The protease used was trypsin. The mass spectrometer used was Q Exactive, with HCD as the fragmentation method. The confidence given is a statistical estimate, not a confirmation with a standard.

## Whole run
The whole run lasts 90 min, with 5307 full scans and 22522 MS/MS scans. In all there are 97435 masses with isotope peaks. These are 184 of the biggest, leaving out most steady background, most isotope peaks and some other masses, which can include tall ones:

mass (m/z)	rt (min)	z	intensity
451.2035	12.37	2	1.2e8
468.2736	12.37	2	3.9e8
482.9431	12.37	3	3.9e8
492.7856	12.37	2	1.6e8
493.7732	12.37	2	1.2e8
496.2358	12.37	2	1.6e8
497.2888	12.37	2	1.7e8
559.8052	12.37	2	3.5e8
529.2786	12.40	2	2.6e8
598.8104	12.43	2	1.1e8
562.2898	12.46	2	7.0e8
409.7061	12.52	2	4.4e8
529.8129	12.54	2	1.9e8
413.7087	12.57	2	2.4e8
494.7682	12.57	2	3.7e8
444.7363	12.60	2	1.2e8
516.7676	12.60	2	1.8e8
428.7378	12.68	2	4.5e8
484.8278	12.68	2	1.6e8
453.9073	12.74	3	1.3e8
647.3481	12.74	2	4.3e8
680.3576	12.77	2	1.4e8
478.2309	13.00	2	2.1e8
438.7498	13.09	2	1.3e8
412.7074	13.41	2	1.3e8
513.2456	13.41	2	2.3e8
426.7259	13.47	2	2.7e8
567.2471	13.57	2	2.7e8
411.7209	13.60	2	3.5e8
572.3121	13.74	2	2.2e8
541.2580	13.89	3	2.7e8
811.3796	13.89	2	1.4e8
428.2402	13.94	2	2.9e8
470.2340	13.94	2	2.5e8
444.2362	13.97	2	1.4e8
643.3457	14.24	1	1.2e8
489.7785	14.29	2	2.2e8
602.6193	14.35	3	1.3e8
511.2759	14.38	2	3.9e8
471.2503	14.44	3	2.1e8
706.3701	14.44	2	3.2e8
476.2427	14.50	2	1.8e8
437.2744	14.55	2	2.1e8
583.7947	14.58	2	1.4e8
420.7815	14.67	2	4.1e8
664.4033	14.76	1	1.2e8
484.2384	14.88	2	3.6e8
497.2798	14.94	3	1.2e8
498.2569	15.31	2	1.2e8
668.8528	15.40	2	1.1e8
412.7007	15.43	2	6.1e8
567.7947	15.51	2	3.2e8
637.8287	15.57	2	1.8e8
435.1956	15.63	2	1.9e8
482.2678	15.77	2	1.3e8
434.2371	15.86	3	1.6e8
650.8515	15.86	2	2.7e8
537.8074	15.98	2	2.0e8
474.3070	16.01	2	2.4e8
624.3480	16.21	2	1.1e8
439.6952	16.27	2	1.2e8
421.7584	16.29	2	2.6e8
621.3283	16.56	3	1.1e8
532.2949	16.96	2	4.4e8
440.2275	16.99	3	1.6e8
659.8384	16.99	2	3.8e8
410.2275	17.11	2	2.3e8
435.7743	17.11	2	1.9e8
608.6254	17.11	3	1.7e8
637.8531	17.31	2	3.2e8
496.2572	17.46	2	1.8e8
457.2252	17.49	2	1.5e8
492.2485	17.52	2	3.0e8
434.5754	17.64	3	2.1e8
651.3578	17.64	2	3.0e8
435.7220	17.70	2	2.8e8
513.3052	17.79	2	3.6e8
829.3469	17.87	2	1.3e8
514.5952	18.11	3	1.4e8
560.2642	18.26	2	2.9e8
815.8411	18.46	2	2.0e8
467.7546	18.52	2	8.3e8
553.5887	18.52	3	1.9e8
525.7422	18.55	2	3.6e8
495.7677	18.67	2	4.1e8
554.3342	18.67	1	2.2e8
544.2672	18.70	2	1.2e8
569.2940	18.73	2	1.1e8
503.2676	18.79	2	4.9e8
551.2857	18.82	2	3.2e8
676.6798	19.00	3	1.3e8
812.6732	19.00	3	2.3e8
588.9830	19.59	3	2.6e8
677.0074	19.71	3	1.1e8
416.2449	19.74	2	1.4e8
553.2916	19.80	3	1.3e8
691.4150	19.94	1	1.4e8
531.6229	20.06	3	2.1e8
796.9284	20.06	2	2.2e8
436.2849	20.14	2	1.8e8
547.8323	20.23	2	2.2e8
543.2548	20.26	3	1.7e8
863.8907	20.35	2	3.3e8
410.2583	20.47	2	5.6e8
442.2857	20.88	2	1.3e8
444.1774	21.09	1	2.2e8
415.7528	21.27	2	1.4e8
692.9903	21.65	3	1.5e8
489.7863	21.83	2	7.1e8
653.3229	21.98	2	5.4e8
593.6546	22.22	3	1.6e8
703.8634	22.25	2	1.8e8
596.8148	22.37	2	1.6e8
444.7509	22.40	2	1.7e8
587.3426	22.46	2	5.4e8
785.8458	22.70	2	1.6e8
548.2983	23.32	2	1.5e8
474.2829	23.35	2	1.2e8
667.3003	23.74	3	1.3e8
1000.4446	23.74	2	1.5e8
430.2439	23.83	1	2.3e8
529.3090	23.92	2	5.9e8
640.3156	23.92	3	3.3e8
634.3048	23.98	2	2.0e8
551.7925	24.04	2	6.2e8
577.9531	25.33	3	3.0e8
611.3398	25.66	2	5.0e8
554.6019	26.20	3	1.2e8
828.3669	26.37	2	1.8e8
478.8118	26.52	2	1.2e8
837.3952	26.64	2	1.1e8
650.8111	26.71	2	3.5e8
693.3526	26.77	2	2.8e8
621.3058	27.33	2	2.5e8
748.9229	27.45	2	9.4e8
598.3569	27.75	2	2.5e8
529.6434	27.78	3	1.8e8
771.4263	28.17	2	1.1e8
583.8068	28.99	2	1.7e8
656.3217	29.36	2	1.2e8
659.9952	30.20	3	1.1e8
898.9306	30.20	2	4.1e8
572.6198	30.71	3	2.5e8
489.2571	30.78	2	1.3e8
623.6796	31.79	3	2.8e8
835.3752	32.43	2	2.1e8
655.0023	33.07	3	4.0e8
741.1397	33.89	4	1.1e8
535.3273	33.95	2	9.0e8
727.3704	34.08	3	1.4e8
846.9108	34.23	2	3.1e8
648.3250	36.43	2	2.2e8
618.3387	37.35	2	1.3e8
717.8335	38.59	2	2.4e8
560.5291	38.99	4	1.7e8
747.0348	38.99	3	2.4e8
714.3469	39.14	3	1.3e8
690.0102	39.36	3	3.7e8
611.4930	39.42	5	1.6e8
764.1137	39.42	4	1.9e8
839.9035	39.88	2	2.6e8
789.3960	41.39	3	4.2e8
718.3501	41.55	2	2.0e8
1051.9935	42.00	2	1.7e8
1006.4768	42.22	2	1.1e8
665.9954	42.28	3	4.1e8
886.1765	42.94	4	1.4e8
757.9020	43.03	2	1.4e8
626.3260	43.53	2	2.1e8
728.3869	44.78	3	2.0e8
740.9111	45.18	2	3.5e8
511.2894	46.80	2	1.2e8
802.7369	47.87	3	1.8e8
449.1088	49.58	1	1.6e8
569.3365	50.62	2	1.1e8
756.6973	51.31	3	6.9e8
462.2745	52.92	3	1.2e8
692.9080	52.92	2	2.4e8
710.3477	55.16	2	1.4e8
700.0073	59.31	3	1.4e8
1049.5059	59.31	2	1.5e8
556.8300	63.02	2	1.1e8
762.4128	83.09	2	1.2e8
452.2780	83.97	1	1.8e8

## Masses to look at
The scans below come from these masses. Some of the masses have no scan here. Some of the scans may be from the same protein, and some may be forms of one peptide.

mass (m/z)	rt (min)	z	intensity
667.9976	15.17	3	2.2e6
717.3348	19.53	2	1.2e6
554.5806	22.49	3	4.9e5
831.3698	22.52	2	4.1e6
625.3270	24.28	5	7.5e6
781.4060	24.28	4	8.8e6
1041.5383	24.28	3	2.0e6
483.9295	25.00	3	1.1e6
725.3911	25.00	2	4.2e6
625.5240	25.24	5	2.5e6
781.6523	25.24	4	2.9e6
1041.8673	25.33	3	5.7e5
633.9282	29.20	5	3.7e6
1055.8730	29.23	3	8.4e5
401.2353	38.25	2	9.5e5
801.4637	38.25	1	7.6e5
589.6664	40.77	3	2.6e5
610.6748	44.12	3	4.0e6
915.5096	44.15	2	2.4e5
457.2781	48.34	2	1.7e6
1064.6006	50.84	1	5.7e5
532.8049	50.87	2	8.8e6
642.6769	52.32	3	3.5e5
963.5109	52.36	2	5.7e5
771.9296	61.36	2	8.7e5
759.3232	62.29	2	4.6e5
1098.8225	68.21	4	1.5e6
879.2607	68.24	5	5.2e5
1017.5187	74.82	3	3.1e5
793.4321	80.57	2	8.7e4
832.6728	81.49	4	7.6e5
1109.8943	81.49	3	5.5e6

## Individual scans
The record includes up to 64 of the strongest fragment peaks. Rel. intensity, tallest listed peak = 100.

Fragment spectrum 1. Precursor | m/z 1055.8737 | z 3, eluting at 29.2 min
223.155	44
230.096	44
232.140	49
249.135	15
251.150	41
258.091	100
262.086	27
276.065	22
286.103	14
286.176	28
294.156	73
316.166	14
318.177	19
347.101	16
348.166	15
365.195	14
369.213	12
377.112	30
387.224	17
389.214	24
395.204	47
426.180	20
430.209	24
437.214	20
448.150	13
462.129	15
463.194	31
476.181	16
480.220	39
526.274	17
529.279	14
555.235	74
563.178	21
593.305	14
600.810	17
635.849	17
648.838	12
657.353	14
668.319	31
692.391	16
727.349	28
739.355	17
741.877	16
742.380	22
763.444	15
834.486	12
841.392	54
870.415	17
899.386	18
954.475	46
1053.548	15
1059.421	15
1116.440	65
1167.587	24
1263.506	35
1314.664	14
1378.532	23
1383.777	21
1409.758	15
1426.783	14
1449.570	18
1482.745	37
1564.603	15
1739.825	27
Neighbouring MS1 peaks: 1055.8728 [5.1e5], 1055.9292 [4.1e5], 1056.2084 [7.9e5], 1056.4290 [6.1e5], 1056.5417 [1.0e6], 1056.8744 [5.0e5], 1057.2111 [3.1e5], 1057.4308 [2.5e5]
Peak assignments: {"318.18": "y3", "389.21": "y4", "526.27": "y5", "727.35": "y8", "841.39": "y9", "954.48": "y10", "1053.55": "y11", "1167.59": "y12", "1314.66": "y13", "1482.75": "y15", "741.88": "y15^2", "1739.83": "y17", "870.42": "y17^2", "294.16": "b2", "365.20": "b3", "480.22": "b4", "593.31": "b5", "600.81": "b11^2", "657.35": "b12^2", "1426.78": "b13", "648.84": "b12-17^2", "1409.76": "b13-17", "316.17": "internal PAF", "426.18": "internal PC[Carbamidomethyl]PA", "430.21": "internal PAFN", "529.28": "internal PAFNV", "742.38": "y15^2 M+1"}
Peptide call: [Carbamyl]-HIADLAGHKDVILPC[Carbamidomethyl]PAFNVINGGSHAGNK (low)

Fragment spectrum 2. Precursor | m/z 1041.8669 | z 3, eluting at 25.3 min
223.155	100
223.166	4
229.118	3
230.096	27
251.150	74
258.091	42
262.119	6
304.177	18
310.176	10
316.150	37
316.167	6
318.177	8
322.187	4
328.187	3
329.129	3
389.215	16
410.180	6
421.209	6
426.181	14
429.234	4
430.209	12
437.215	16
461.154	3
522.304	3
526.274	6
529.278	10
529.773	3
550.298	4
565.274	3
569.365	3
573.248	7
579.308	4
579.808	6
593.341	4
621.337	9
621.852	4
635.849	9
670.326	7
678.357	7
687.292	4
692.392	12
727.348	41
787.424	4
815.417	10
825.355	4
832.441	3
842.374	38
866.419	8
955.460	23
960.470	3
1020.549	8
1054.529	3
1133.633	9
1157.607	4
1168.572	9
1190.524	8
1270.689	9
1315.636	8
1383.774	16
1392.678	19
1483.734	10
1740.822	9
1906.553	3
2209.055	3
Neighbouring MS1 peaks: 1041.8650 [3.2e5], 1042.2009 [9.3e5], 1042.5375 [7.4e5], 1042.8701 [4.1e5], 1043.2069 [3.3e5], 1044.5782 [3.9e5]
Peak assignments: {"318.18": "y3", "389.22": "y4", "526.27": "y5", "670.33": "y7", "727.35": "y8", "842.37": "y9", "955.46": "y10", "1054.53": "y11", "1168.57": "y12", "1315.64": "y13", "1483.73": "y15", "1740.82": "y17", "251.15": "b2", "322.19": "b3", "437.22": "b4", "550.30": "b5", "621.34": "b6", "678.36": "b7", "815.42": "b8", "529.77": "b10^2", "1157.61": "b11", "579.31": "b11^2", "1270.69": "b12", "635.85": "b12^2", "1383.77": "b13", "692.39": "b13^2", "825.36": "y9-17", "304.18": "b3-18", "223.16": "a2", "522.30": "a5", "593.34": "a6", "787.42": "a8", "229.12": "internal DL", "230.10": "internal PC[Carbamidomethyl]-28", "258.09": "internal PC[Carbamidomethyl]", "262.12": "internal FN", "316.17": "internal PAF", "328.19": "internal DVI", "329.13": "internal C[Carbamidomethyl]PA", "426.18": "internal PC[Carbamidomethyl]PA", "430.21": "internal PAFN", "529.28": "internal PAFNV", "573.25": "internal PC[Carbamidomethyl]PAF", "687.29": "internal PC[Carbamidomethyl]PAFN"}
Peptide call: HIADLAGHKDVILPC[Carbamidomethyl]PAFNVIN[Deamidated]GGSHAGNK (high)

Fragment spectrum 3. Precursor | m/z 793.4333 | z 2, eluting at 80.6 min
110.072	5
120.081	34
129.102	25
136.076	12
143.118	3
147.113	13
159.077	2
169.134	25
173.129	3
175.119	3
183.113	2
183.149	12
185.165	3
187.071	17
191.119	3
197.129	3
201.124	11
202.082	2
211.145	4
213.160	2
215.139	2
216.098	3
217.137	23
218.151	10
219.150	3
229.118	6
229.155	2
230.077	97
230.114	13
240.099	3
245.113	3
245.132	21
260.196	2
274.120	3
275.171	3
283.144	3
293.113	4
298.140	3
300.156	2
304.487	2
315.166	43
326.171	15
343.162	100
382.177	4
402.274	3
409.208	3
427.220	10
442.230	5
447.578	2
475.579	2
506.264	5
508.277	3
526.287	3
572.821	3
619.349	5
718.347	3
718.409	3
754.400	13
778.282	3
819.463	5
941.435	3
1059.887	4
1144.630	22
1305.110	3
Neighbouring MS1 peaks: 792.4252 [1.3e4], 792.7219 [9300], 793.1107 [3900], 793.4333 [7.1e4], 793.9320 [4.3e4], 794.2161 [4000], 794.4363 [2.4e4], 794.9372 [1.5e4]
Peak assignments: {"147.11": "y1", "260.20": "y2", "506.26": "y4", "619.35": "y5", "819.46": "y7", "1144.63": "y10", "572.82": "y10^2", "230.08": "b2", "343.16": "b3", "442.23": "b4", "129.10": "y1-18", "202.08": "a2", "315.17": "a3", "169.13": "internal VP-28", "173.13": "internal TV-28", "183.11": "internal TV-18", "183.15": "internal PL-28", "185.17": "internal LV-28", "197.13": "internal VP", "201.12": "internal TV", "211.15": "internal PL", "213.16": "internal LV", "217.14": "internal MI-28", "229.12": "internal LD", "245.13": "internal MI", "326.17": "internal PLD", "427.22": "internal PLDT", "526.29": "internal PLDTV"}
Peptide call: [Carbamyl]-GELVPLDTVLDMIK (fairly high)

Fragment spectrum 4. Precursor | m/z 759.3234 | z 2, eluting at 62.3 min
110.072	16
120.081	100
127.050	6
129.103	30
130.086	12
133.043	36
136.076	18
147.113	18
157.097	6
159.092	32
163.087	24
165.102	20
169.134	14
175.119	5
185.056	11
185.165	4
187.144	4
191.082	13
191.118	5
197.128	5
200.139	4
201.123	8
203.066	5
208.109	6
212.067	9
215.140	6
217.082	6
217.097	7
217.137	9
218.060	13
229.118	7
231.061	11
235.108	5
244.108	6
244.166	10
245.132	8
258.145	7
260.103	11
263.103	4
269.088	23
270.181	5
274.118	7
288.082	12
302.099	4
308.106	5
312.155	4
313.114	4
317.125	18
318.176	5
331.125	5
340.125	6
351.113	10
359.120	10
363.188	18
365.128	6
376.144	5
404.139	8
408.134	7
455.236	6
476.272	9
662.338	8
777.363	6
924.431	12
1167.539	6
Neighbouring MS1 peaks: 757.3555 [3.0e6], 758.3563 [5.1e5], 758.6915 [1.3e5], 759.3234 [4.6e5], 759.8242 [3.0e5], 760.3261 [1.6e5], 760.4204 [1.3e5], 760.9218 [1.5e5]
Peak assignments: {"147.11": "y1", "363.19": "y3", "476.27": "y4", "662.34": "y6", "777.36": "y7", "924.43": "y8", "1167.54": "y10", "191.08": "b1", "351.11": "b2", "408.13": "b3", "129.10": "y1-18", "130.09": "y1-17", "258.15": "y2-18", "163.09": "a1", "302.10": "internal DAD", "404.14": "internal C[Carbamidomethyl]GW", "120.08": "immonium F", "133.04": "immonium C(cam)", "159.09": "immonium W"}
Peptide call: [Carbamyl]-FC[Carbamidomethyl]GWFDADLSEK (fairly high)

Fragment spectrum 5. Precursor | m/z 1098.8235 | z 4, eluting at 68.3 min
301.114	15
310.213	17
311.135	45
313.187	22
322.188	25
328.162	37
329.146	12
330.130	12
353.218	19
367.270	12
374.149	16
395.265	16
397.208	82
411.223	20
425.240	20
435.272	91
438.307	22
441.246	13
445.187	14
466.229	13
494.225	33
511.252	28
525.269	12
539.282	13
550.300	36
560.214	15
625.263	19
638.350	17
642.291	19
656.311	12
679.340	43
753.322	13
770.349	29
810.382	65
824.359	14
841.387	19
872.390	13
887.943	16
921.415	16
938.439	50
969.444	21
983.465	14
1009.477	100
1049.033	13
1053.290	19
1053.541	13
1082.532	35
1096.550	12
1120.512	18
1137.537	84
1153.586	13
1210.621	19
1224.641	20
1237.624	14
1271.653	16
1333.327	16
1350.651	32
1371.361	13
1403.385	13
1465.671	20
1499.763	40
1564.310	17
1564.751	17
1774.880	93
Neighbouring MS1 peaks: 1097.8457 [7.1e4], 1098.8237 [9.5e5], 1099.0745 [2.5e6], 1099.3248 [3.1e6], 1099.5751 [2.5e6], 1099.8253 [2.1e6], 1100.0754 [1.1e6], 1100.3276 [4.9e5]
Peak assignments: {"322.19": "y2", "435.27": "y3", "550.30": "y4", "679.34": "y5", "810.38": "y6", "938.44": "y7", "1009.48": "y8", "1137.54": "y9", "1350.65": "y11", "1465.67": "y12", "1564.75": "y13", "1774.88": "y15", "887.94": "y15^2", "1237.62": "y21^2", "1499.76": "y26^2", "1333.33": "y35^3", "1403.39": "y37^3", "395.27": "b4", "921.42": "y7-17", "1120.51": "y9-17", "367.27": "a4", "301.11": "internal ADN", "310.21": "internal PLV", "313.19": "internal AQL", "328.16": "internal QAQ", "329.15": "internal VDN", "353.22": "internal APLA", "374.15": "internal NMQ", "397.21": "internal PLAD", "411.22": "internal PLAE", "425.24": "internal PLVD", "438.31": "internal KPLV", "441.25": "internal QAQL", "445.19": "internal NMQA", "511.25": "internal PLADN", "525.27": "internal PLAEN", "539.28": "internal PLVDN", "638.35": "internal PLVDNV", "642.29": "internal PLADNM", "656.31": "internal PLAENM"}
Peptide call: LAPLADNMQAQLKPLAENMQAQLKPLVDNVQAQMEDLFR (fairly high)

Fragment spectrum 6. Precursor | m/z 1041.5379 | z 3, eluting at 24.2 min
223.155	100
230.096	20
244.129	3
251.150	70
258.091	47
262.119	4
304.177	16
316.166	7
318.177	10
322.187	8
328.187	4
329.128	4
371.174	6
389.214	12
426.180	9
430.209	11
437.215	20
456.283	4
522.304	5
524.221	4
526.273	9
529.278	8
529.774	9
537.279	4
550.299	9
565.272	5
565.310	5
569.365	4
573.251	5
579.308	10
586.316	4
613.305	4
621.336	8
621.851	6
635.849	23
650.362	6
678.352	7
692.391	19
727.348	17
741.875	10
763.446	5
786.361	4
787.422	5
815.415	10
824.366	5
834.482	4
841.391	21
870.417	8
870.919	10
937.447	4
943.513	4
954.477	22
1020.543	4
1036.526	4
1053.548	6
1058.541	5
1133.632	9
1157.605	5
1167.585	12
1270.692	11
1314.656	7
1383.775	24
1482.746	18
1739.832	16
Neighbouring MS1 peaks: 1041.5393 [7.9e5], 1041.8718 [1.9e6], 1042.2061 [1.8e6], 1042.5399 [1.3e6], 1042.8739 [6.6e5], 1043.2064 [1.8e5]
Relative to scan 2, the neutral mass is about 0.99 Da lighter. Recurring here: scan 2's b12, b12^2, b13, b13^2, y3, y4, y5 and y8. Moved by the same mass: scan 2's y9 to 841.39, y10 to 954.48, y11 to 1053.55, y12 to 1167.59, y13 to 1314.66.
Peak assignments: {"318.18": "y3", "389.21": "y4", "526.27": "y5", "613.31": "y6", "727.35": "y8", "841.39": "y9", "954.48": "y10", "1053.55": "y11", "1167.59": "y12", "1314.66": "y13", "1482.75": "y15", "741.88": "y15^2", "1739.83": "y17", "870.42": "y17^2", "251.15": "b2", "322.19": "b3", "437.22": "b4", "550.30": "b5", "621.34": "b6", "678.35": "b7", "815.42": "b8", "943.51": "b9", "1058.54": "b10", "529.77": "b10^2", "1157.61": "b11", "579.31": "b11^2", "1270.69": "b12", "635.85": "b12^2", "1383.78": "b13", "692.39": "b13^2", "244.13": "y2-17", "824.37": "y9-17", "937.45": "y10-17", "1036.53": "y11-17", "304.18": "b3-18", "223.16": "a2", "522.30": "a5", "650.36": "a7", "787.42": "a8", "230.10": "internal PC[Carbamidomethyl]-28", "258.09": "internal PC[Carbamidomethyl]", "262.12": "internal FN", "316.17": "internal PAF", "328.19": "internal DVI", "329.13": "internal C[Carbamidomethyl]PA", "371.17": "internal LPC[Carbamidomethyl]", "426.18": "internal PC[Carbamidomethyl]PA", "430.21": "internal PAFN", "456.28": "internal KDVI", "529.28": "internal PAFNV", "573.25": "internal PC[Carbamidomethyl]PAF", "870.92": "y17^2 M+1"}
Peptide call: HIADLAGHKDVILPC[Carbamidomethyl]PAFNVINGGSHAGNK (high)

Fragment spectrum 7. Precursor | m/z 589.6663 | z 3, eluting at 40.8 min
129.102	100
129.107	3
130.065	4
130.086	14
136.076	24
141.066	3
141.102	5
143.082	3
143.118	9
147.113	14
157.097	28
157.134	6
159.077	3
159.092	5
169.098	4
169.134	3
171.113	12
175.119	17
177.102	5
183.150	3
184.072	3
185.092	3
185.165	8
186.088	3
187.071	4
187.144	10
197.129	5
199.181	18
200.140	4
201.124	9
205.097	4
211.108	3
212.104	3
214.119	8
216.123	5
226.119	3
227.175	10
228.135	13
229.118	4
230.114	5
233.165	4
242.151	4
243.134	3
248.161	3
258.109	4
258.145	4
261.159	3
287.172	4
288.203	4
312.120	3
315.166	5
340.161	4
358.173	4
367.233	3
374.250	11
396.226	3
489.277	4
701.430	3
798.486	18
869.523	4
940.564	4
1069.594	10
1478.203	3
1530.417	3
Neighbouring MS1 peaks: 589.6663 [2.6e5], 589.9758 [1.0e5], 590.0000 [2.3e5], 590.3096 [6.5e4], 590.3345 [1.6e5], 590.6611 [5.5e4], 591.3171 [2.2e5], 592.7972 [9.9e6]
Peak assignments: {"175.12": "y1", "374.25": "y3", "489.28": "y4", "701.43": "y6", "798.49": "y7", "869.52": "y8", "940.56": "y9", "1069.59": "y10", "157.10": "b1", "214.12": "b2", "358.17": "b4", "340.16": "b4-18", "129.10": "a1", "141.10": "internal AP-28", "143.08": "internal AA", "143.12": "internal GL-28", "169.10": "internal AP", "171.11": "internal GL", "200.14": "internal KA", "228.14": "internal VQ", "230.11": "internal QE-28", "258.11": "internal QE", "258.15": "internal SGL", "315.17": "internal DKA"}
Peptide call: [Carbamyl]-IGSGLVQEAAPLVDKAR (fairly high)

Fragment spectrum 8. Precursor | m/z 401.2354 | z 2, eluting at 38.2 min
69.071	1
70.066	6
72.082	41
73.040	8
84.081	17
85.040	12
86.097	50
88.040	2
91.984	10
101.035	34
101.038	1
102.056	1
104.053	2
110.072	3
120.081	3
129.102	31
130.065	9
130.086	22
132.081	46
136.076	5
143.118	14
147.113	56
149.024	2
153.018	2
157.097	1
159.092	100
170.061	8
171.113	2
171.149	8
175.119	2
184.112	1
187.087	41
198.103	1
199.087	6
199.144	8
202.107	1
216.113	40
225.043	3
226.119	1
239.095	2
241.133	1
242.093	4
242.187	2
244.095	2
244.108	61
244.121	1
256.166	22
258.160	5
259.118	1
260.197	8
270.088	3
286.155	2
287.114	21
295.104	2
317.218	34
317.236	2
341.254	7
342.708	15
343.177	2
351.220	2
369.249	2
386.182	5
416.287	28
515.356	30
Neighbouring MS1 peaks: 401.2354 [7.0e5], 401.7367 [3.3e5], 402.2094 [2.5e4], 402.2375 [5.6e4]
Peak assignments: {"147.11": "y1", "260.20": "y2", "317.22": "y3", "416.29": "y4", "515.36": "y5", "351.22": "y6^2", "101.04": "b1", "287.11": "b2", "386.18": "b3", "129.10": "y1-18", "130.09": "y1-17", "242.19": "y2-18", "342.71": "y6-17^2", "73.04": "a1", "259.12": "a2", "143.12": "internal GI-28", "157.10": "internal VG", "171.11": "internal GI", "171.15": "internal VV-28", "199.14": "internal VV", "256.17": "internal VVG", "258.16": "internal WV-28", "286.16": "internal WV", "369.25": "internal VVGI", "72.08": "immonium V", "84.08": "immonium K-17", "86.10": "immonium L/I", "159.09": "immonium W"}
Peptide call: [Carbamyl]-GWVVGIK (fairly high)

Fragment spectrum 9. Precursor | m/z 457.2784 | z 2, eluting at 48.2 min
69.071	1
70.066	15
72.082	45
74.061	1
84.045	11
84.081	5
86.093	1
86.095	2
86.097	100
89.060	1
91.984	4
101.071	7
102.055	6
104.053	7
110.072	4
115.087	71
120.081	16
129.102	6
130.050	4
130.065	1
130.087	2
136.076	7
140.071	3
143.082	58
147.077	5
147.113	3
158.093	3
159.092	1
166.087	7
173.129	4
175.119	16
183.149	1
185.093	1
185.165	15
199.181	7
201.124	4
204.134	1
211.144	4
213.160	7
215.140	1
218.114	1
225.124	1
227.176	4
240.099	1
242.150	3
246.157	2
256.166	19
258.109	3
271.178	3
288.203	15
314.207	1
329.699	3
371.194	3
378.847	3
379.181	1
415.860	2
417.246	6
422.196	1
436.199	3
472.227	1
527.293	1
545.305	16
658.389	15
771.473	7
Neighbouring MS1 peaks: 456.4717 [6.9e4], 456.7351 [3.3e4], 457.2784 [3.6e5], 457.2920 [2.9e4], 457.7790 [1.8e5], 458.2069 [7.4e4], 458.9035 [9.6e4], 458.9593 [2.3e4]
Peak assignments: {"175.12": "y1", "246.16": "y2", "545.31": "y5", "658.39": "y6", "329.70": "y6^2", "771.47": "y7", "143.08": "b2", "256.17": "b3", "158.09": "y1-17", "527.29": "y5-18", "115.09": "a2", "199.18": "internal LL-28", "227.18": "internal LL", "371.19": "internal AEVA", "72.08": "immonium V", "84.05": "immonium E-18", "86.10": "immonium L/I", "102.06": "immonium E"}
Peptide call: AALLAEVAR (high)

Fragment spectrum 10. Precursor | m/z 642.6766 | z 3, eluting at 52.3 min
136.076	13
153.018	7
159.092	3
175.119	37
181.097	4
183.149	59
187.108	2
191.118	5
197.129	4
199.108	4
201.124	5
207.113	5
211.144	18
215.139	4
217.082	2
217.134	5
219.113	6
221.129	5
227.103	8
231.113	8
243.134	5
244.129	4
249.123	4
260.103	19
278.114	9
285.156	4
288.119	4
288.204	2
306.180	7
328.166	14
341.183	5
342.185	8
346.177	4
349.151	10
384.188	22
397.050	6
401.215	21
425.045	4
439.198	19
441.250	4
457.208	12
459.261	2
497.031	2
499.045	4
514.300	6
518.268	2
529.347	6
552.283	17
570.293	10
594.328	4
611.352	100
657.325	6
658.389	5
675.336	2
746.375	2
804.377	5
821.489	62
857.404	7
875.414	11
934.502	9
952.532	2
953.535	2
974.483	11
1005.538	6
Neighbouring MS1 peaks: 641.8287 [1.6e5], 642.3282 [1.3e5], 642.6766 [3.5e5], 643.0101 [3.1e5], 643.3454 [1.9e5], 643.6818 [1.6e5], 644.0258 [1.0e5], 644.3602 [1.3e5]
Peak assignments: {"175.12": "y1", "401.22": "y3", "514.30": "y4", "611.35": "y5", "306.18": "y5^2", "821.49": "y7", "952.53": "y8", "227.10": "b2", "675.34": "b6", "804.38": "b7", "875.41": "b8", "974.48": "b9", "384.19": "y3-17", "594.33": "y5-17", "457.21": "b4-18", "570.29": "b5-18", "657.33": "b6-18", "857.40": "b8-18", "199.11": "a2", "346.18": "a3", "183.15": "internal PI-28", "197.13": "internal TL-18", "201.12": "internal LS", "211.14": "internal PI", "215.14": "internal TL", "217.08": "internal SE", "221.13": "internal FT-28", "231.11": "internal FT-18", "249.12": "internal FT", "288.12": "internal SEA", "328.17": "internal VMP", "342.19": "internal MPI", "441.25": "internal VMPI", "459.26": "internal PFTL", "953.54": "y8 M+1"}
Peptide call: EPFTLSEAVMPIPLPER (high)

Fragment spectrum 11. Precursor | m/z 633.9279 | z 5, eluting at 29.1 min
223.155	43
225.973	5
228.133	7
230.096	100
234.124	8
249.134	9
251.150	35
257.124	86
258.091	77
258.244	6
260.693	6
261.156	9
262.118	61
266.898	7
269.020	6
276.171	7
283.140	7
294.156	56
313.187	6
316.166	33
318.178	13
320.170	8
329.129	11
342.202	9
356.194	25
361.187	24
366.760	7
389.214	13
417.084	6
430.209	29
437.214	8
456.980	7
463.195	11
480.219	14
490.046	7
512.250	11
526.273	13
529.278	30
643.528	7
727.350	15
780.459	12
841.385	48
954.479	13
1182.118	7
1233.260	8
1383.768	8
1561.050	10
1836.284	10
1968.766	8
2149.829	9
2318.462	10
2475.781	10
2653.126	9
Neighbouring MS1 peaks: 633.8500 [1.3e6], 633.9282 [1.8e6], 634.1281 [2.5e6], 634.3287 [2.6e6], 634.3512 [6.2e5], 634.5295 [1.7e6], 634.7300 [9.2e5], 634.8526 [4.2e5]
Peak assignments: none made
Peptide call: unidentified

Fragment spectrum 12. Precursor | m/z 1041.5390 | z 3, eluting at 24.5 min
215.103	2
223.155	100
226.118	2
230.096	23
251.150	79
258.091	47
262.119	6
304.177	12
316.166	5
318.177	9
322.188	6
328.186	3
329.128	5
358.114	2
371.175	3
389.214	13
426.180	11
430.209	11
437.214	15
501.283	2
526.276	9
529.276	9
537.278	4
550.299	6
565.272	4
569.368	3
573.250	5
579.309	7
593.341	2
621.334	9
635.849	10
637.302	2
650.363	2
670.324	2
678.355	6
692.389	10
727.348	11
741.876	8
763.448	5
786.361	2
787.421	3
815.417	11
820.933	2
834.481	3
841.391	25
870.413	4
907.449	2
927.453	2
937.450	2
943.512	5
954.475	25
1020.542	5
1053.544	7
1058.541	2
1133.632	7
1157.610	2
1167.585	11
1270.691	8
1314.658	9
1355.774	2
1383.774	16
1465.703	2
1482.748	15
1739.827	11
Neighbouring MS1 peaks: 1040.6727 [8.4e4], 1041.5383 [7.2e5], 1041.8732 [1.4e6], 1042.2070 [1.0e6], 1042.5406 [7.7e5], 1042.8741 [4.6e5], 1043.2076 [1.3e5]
The same precursor as scan 6 and at about the same time. The peaks in common include that scan's y10, y11, y12, y13, y15, y15^2, y17 and y17^2.
Peak assignments: {"318.18": "y3", "389.21": "y4", "526.28": "y5", "670.32": "y7", "727.35": "y8", "841.39": "y9", "954.48": "y10", "1053.54": "y11", "1167.59": "y12", "1314.66": "y13", "1482.75": "y15", "741.88": "y15^2", "1739.83": "y17", "870.41": "y17^2", "251.15": "b2", "322.19": "b3", "437.21": "b4", "550.30": "b5", "621.33": "b6", "678.36": "b7", "815.42": "b8", "943.51": "b9", "1058.54": "b10", "1157.61": "b11", "579.31": "b11^2", "1270.69": "b12", "635.85": "b12^2", "1383.77": "b13", "692.39": "b13^2", "820.93": "b15^2", "937.45": "y10-17", "304.18": "b3-18", "223.16": "a2", "593.34": "a6", "650.36": "a7", "787.42": "a8", "1355.77": "a13", "215.10": "internal DV", "230.10": "internal PC[Carbamidomethyl]-28", "258.09": "internal PC[Carbamidomethyl]", "262.12": "internal FN", "316.17": "internal PAF", "328.19": "internal DVI", "329.13": "internal C[Carbamidomethyl]PA", "371.18": "internal LPC[Carbamidomethyl]", "426.18": "internal PC[Carbamidomethyl]PA", "430.21": "internal PAFN", "529.28": "internal PAFNV", "573.25": "internal PC[Carbamidomethyl]PAF"}
Peptide call: HIADLAGHKDVILPC[Carbamidomethyl]PAFNVINGGSHAGNK (high)

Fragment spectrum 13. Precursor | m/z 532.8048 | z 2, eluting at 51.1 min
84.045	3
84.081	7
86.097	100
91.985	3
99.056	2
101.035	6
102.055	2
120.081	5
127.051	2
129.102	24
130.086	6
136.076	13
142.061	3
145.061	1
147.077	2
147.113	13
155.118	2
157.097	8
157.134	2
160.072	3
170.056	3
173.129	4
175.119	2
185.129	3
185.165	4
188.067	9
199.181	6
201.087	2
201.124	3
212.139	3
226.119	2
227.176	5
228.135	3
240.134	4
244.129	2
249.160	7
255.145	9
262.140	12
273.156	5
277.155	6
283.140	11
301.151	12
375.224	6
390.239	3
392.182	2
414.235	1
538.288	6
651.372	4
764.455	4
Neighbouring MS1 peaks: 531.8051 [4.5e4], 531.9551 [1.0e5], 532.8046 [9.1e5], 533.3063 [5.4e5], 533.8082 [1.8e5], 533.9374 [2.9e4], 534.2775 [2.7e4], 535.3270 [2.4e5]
Peak assignments: {"147.11": "y1", "262.14": "y2", "375.22": "y3", "538.29": "y4", "651.37": "y5", "764.46": "y6", "101.04": "b1", "188.07": "b2", "301.15": "b3", "414.24": "b4", "129.10": "y1-18", "130.09": "y1-17", "244.13": "y2-18", "170.06": "b2-18", "283.14": "b3-18", "160.07": "a2", "273.16": "a3", "173.13": "internal SL-28", "199.18": "internal LI-28", "201.12": "internal SL", "227.18": "internal LI", "249.16": "internal LY-28", "277.16": "internal LY", "390.24": "internal ILY", "392.18": "internal YLD", "84.08": "immonium K-17", "86.10": "immonium L/I", "136.08": "immonium Y"}
Peptide call: [Carbamyl]-GSLILYLDK (fairly high)

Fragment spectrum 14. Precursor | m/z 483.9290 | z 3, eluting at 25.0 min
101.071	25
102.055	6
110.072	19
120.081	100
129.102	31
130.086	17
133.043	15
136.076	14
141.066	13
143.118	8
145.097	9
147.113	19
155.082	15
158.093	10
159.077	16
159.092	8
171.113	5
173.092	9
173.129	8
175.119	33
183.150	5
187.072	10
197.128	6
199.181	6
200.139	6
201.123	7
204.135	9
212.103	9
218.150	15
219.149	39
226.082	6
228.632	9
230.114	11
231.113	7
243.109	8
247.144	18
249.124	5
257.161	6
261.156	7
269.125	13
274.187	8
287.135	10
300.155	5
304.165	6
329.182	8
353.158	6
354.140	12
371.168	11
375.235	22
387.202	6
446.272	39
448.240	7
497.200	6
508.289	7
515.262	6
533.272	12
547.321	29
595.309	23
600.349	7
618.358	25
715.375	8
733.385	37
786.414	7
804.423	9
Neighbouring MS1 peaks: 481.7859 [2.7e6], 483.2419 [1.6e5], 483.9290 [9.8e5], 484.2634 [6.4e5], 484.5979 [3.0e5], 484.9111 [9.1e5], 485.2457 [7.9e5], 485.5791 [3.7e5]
Peak assignments: {"175.12": "y1", "274.19": "y2", "375.24": "y3", "446.27": "y4", "547.32": "y5", "618.36": "y6", "733.39": "y7", "804.42": "y8", "247.14": "b2", "304.17": "b3", "533.27": "b5", "158.09": "y1-17", "257.16": "y2-17", "600.35": "y6-18", "715.38": "y7-18", "786.41": "y8-18", "387.20": "b4-18", "515.26": "b5-18", "219.15": "a2", "141.07": "internal GT-18", "145.10": "internal AT-28", "155.08": "internal AT-18", "159.08": "internal GT", "173.09": "internal AT", "173.13": "internal TV-28", "187.07": "internal AD", "201.12": "internal TV", "212.10": "internal TQ-18", "230.11": "internal TQ", "269.13": "internal GTQ-18", "287.14": "internal GTQ", "300.16": "internal LAD", "101.07": "immonium Q", "120.08": "immonium F"}
Peptide call: VFGTQLADATATVR (high)

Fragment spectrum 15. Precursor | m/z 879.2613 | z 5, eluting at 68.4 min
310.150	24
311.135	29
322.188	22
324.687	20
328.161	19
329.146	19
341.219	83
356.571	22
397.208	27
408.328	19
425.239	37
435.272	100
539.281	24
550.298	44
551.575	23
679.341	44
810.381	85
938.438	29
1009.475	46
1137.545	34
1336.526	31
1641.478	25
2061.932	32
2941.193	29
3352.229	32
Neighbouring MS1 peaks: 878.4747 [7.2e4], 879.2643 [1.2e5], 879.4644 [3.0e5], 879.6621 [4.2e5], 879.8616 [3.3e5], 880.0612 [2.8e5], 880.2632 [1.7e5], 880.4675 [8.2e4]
Same neutral mass as scan 5, in a different charge state and at about the same time. Shared peaks include scan 5's y2, y3, y4, y5, y6, y7, y8 and y9.
Peak assignments: {"322.19": "y2", "435.27": "y3", "550.30": "y4", "679.34": "y5", "810.38": "y6", "938.44": "y7", "1009.48": "y8", "1137.55": "y9", "328.16": "internal QAQ", "329.15": "internal VDN", "397.21": "internal PLAD", "425.24": "internal PLVD", "539.28": "internal PLVDN"}
Peptide call: LAPLADNMQAQLKPLAENMQAQLKPLVDNVQAQMEDLFR (low)

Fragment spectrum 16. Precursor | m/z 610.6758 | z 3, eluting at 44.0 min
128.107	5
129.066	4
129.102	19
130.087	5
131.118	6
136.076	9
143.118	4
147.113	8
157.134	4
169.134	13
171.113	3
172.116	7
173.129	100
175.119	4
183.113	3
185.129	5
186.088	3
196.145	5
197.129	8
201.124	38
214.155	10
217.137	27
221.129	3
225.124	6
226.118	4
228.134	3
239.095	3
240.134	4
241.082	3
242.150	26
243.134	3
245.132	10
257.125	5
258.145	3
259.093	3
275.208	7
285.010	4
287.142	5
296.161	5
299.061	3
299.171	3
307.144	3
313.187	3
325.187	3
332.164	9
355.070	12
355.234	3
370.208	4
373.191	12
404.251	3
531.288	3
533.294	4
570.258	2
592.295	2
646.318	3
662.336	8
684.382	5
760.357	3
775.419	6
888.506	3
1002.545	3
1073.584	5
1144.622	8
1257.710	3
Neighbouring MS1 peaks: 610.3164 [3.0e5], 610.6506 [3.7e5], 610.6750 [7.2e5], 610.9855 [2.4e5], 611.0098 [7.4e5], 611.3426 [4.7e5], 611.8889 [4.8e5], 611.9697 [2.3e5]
Peak assignments: {"147.11": "y1", "275.21": "y2", "404.25": "y3", "533.29": "y4", "662.34": "y5", "775.42": "y6", "888.51": "y7", "1002.55": "y8", "1073.58": "y9", "1144.62": "y10", "1257.71": "y11", "201.12": "b2", "332.16": "b3", "129.10": "y1-18", "130.09": "y1-17", "258.15": "y4-18^2", "684.38": "y12-18^2", "183.11": "b2-18", "173.13": "a2", "157.13": "internal IA-28", "185.13": "internal IA", "186.09": "internal AN", "214.16": "internal LQ-28", "217.14": "internal LM-28", "225.12": "internal IE-18", "228.13": "internal NL", "241.08": "internal EE-18", "242.15": "internal LQ", "243.13": "internal IE", "245.13": "internal LM", "257.13": "internal AAN", "259.09": "internal EE", "299.17": "internal ANL", "313.19": "internal QIA", "355.23": "internal LQI", "370.21": "internal IAAN", "373.19": "internal MLQ"}
Peptide call: SLMLQIAANLIEEEKK (high)

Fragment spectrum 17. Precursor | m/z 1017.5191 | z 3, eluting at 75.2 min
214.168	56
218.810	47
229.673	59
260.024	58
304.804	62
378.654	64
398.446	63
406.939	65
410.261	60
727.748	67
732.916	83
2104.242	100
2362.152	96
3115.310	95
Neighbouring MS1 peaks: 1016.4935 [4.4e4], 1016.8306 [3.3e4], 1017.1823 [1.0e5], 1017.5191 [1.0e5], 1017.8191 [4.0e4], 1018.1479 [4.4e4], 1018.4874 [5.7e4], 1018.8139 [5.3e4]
Peak assignments: none made
Peptide call: not identified

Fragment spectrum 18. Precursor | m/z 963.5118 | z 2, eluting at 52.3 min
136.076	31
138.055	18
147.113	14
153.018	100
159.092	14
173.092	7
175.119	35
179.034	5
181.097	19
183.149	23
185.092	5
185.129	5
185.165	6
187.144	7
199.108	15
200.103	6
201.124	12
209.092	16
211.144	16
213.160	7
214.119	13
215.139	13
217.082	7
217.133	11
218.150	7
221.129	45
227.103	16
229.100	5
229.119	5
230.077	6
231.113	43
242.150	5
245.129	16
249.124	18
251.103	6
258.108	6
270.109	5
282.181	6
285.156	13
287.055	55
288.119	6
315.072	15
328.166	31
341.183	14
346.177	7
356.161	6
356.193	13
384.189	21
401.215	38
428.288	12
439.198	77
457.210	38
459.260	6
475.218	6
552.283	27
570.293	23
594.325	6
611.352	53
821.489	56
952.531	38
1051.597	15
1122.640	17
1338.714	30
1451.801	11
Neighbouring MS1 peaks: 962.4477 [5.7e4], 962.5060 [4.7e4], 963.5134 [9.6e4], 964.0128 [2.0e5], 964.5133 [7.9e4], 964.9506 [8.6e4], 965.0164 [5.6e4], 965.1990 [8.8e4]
Same neutral mass as scan 10, at another charge and at about the same time. Recurring here: that scan's b2, y1, y3, y5, y7 and y8.
Peak assignments: {"175.12": "y1", "401.22": "y3", "611.35": "y5", "821.49": "y7", "952.53": "y8", "1051.60": "y9", "1122.64": "y10", "1338.71": "y12", "1451.80": "y13", "227.10": "b2", "475.22": "b4", "384.19": "y3-17", "594.33": "y5-17", "209.09": "b2-18", "356.16": "b3-18", "457.21": "b4-18", "570.29": "b5-18", "199.11": "a2", "346.18": "a3", "270.11": "internal SEA-18", "288.12": "internal SEA", "459.26": "internal PFTL"}
Peptide call: EPFTLSEAVMPIPLPER (high)

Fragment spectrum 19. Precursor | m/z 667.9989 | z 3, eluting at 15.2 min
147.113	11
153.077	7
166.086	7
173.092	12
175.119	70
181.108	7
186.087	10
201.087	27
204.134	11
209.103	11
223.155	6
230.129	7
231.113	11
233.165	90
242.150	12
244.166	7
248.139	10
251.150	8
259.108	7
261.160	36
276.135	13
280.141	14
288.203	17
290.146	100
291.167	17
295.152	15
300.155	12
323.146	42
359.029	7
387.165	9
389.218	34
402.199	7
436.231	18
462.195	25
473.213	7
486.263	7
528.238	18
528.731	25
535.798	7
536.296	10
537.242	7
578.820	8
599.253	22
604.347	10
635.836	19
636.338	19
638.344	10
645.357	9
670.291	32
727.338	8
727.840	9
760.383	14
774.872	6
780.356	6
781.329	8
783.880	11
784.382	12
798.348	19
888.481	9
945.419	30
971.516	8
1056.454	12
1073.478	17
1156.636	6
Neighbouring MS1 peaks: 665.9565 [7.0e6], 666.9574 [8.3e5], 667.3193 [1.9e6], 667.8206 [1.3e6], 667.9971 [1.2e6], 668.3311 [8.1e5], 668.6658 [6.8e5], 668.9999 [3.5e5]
Peak assignments: {"147.11": "y1", "204.13": "y2", "291.17": "y3", "727.34": "y14^2", "783.88": "y15^2", "186.09": "b2", "323.15": "b3", "436.23": "b4", "402.20": "y4-17", "774.87": "y15-18^2", "295.15": "a3", "727.84": "y14^2 M+1", "784.38": "y15^2 M+1"}
Peptide call: [Carbamyl]-AAHLLGGETDHSHTLQSGK (very low)

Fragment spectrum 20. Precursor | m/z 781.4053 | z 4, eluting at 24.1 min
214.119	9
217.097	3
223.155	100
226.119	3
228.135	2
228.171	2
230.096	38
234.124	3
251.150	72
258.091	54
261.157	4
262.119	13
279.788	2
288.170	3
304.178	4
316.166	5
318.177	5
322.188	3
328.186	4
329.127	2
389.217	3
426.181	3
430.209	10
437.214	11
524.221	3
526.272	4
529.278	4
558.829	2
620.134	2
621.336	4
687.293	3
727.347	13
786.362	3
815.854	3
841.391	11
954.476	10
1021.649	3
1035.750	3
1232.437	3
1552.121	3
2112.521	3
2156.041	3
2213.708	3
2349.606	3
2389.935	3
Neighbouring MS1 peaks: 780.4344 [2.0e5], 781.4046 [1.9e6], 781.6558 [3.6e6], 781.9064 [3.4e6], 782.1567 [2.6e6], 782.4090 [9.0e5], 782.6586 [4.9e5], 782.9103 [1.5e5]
The same neutral mass as scan 6, at another charge and at about the same time. Recurring here: scan 6's b4, b6, y3, y4, y5, y8, y9 and y10.
Peak assignments: {"261.16": "y2", "318.18": "y3", "389.22": "y4", "526.27": "y5", "727.35": "y8", "841.39": "y9", "954.48": "y10", "251.15": "b2", "322.19": "b3", "437.21": "b4", "621.34": "b6", "304.18": "b3-18", "223.16": "a2", "214.12": "internal NV", "228.14": "internal IN", "230.10": "internal PC[Carbamidomethyl]-28", "234.12": "internal FN-28", "258.09": "internal PC[Carbamidomethyl]", "262.12": "internal FN", "316.17": "internal PAF", "328.19": "internal DVI", "329.13": "internal C[Carbamidomethyl]PA", "426.18": "internal PC[Carbamidomethyl]PA", "430.21": "internal PAFN", "529.28": "internal PAFNV", "687.29": "internal PC[Carbamidomethyl]PAFN"}
Peptide call: HIADLAGHKDVILPC[Carbamidomethyl]PAFNVINGGSHAGNK (fairly high)

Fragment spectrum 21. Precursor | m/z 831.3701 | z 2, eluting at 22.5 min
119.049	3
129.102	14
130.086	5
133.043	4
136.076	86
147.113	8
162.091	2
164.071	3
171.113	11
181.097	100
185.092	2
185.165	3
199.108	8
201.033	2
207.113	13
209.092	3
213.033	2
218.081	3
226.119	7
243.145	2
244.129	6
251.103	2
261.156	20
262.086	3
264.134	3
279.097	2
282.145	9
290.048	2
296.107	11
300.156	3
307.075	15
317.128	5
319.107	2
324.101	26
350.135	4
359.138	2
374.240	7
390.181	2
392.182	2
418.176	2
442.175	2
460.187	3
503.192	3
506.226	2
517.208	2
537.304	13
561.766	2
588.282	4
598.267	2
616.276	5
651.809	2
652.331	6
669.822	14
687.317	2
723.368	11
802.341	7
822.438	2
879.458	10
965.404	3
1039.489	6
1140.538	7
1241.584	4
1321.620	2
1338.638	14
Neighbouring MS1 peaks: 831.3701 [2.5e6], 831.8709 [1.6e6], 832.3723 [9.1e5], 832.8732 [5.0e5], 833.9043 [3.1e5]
Peak assignments: {"147.11": "y1", "261.16": "y2", "374.24": "y3", "537.30": "y4", "652.33": "y5", "723.37": "y6", "822.44": "y7", "879.46": "y8", "1039.49": "y9", "1140.54": "y10", "1241.58": "y11", "1338.64": "y12", "669.82": "y12^2", "324.10": "b2", "129.10": "y1-18", "130.09": "y1-17", "243.15": "y2-18", "244.13": "y2-17", "561.77": "y10-18^2", "1321.62": "y12-17", "296.11": "a2", "171.11": "internal VA", "181.10": "internal PT-18", "199.11": "internal PT", "251.10": "internal DY-28", "262.09": "internal TC[Carbamidomethyl]", "279.10": "internal DY", "282.15": "internal PTT-18", "300.16": "internal PTT", "317.13": "internal C[Carbamidomethyl]GV", "319.11": "internal TC[Carbamidomethyl]G", "350.14": "internal ADY", "359.14": "internal C[Carbamidomethyl]PT", "392.18": "internal DYL", "418.18": "internal TC[Carbamidomethyl]GV", "460.19": "internal C[Carbamidomethyl]PTT", "506.23": "internal DYLN", "517.21": "internal PTTC[Carbamidomethyl]G", "616.28": "internal PTTC[Carbamidomethyl]GV", "133.04": "immonium C(cam)", "136.08": "immonium Y"}
Peptide call: YC[Carbamidomethyl]PTTC[Carbamidomethyl]GVADYLNK (high)

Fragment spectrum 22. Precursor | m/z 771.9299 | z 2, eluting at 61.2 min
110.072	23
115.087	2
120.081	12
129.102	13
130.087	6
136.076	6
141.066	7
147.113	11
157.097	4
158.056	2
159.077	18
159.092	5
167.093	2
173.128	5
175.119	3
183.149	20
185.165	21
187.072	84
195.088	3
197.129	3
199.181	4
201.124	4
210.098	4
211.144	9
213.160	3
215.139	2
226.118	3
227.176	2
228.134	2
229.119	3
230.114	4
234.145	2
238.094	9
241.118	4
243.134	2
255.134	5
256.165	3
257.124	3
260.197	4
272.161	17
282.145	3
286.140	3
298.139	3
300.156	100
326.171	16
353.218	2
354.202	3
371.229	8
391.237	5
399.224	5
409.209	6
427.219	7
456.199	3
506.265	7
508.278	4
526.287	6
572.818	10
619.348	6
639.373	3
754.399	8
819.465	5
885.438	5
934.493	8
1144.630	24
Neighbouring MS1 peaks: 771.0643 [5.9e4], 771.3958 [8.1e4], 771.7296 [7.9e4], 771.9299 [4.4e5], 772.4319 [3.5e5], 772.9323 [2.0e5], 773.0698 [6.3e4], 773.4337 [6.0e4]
Relative to scan 3, this peptide measures about 43.01 Da lighter. Shared peaks include that scan's y1, y2, y4, y5, y7, y10 and y10^2. Moved by the same mass: that scan's b2 to 187.07, b3 to 300.16, b4 to 399.22.
Peak assignments: {"147.11": "y1", "260.20": "y2", "391.24": "y3", "506.27": "y4", "619.35": "y5", "819.47": "y7", "934.49": "y8", "1144.63": "y10", "572.82": "y10^2", "187.07": "b2", "300.16": "b3", "399.22": "b4", "129.10": "y1-18", "130.09": "y1-17", "282.15": "b3-18", "159.08": "a2", "272.16": "a3", "371.23": "a4", "173.13": "internal TV-28", "183.15": "internal PL-28", "185.17": "internal LV-28", "197.13": "internal VP", "201.12": "internal TV", "211.14": "internal PL", "213.16": "internal LV", "215.14": "internal EL-28", "229.12": "internal LD", "243.13": "internal EL", "326.17": "internal PLD", "427.22": "internal PLDT", "526.29": "internal PLDTV", "639.37": "internal PLDTVL"}
Peptide call: GELVPLDTVLDMIK (high)

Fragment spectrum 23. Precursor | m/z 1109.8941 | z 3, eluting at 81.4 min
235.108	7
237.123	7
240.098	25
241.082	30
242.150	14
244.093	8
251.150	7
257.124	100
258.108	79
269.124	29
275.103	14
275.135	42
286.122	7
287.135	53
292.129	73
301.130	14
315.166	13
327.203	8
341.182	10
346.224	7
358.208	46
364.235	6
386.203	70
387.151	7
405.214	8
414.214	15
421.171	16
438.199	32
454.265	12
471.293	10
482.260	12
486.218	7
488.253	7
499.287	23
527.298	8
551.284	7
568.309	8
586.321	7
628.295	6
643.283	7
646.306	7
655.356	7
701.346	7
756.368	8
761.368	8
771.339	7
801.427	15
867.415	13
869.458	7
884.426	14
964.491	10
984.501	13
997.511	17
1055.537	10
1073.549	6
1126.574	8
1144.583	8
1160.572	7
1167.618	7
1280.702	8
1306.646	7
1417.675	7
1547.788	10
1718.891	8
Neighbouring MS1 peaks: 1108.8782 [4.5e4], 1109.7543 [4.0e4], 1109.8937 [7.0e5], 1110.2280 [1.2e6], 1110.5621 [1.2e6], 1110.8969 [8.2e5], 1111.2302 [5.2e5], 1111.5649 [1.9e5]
Peak assignments: {"275.14": "y2", "438.20": "y3", "551.28": "y4", "801.43": "y6", "964.49": "y7", "1306.65": "y10", "1547.79": "y12", "287.14": "b3", "386.20": "b4", "499.29": "b5", "586.32": "b6", "701.35": "b7", "1073.55": "b11", "1144.58": "b12", "257.12": "y2-18", "258.11": "y2-17", "421.17": "y3-17", "1417.68": "y11-17", "269.12": "b3-18", "482.26": "b5-17", "568.31": "b6-18", "984.50": "b10-18", "1055.54": "b11-18", "1126.57": "b12-18", "358.21": "a4", "471.29": "a5", "235.11": "internal YA", "242.15": "internal LQ", "244.09": "internal QD", "251.15": "internal HI", "292.13": "internal YQ", "301.13": "internal YH", "315.17": "internal TNV", "327.20": "internal NVL", "364.24": "internal HIL", "405.21": "internal LYQ", "414.21": "internal YHI", "527.30": "internal YHIL"}
Peptide call: ATNVLSDTTVAAMTYAGILQDQVYHILYQQ (fairly high)

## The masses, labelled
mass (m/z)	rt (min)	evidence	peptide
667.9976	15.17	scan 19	[Carbamyl]-AAHLLGGETDHSHTLQSGK (only a guess)
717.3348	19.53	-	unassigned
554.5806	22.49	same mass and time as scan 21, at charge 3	YC[Carbamidomethyl]PTTC[Carbamidomethyl]GVADYLNK
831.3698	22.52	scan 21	YC[Carbamidomethyl]PTTC[Carbamidomethyl]GVADYLNK
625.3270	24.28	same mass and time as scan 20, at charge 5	HIADLAGHKDVILPC[Carbamidomethyl]PAFNVINGGSHAGNK
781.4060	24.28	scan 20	HIADLAGHKDVILPC[Carbamidomethyl]PAFNVINGGSHAGNK
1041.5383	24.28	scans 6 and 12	HIADLAGHKDVILPC[Carbamidomethyl]PAFNVINGGSHAGNK
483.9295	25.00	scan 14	VFGTQLADATATVR
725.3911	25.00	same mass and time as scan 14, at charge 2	VFGTQLADATATVR
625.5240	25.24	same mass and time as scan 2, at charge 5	HIADLAGHKDVILPC[Carbamidomethyl]PAFNVIN[Deamidated]GGSHAGNK
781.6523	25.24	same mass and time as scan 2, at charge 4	HIADLAGHKDVILPC[Carbamidomethyl]PAFNVIN[Deamidated]GGSHAGNK
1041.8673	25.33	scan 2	HIADLAGHKDVILPC[Carbamidomethyl]PAFNVIN[Deamidated]GGSHAGNK
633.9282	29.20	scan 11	unassigned
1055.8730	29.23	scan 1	[Carbamyl]-HIADLAGHKDVILPC[Carbamidomethyl]PAFNVINGGSHAGNK (only a guess)
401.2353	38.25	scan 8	[Carbamyl]-GWVVGIK
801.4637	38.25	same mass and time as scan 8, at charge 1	[Carbamyl]-GWVVGIK
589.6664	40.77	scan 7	[Carbamyl]-IGSGLVQEAAPLVDKAR
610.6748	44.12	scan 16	SLMLQIAANLIEEEKK
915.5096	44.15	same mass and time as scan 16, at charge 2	SLMLQIAANLIEEEKK
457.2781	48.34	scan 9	AALLAEVAR
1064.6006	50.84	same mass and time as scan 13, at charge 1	[Carbamyl]-GSLILYLDK
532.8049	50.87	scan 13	[Carbamyl]-GSLILYLDK
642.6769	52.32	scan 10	EPFTLSEAVMPIPLPER
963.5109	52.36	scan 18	EPFTLSEAVMPIPLPER
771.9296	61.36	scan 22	GELVPLDTVLDMIK
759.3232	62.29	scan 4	[Carbamyl]-FC[Carbamidomethyl]GWFDADLSEK
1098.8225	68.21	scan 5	LAPLADNMQAQLKPLAENMQAQLKPLVDNVQAQMEDLFR
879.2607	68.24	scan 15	LAPLADNMQAQLKPLAENMQAQLKPLVDNVQAQMEDLFR (uncertain)
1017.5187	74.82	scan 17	unassigned
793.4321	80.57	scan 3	[Carbamyl]-GELVPLDTVLDMIK
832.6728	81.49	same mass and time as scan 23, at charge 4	ATNVLSDTTVAAMTYAGILQDQVYHILYQQ
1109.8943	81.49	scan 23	ATNVLSDTTVAAMTYAGILQDQVYHILYQQ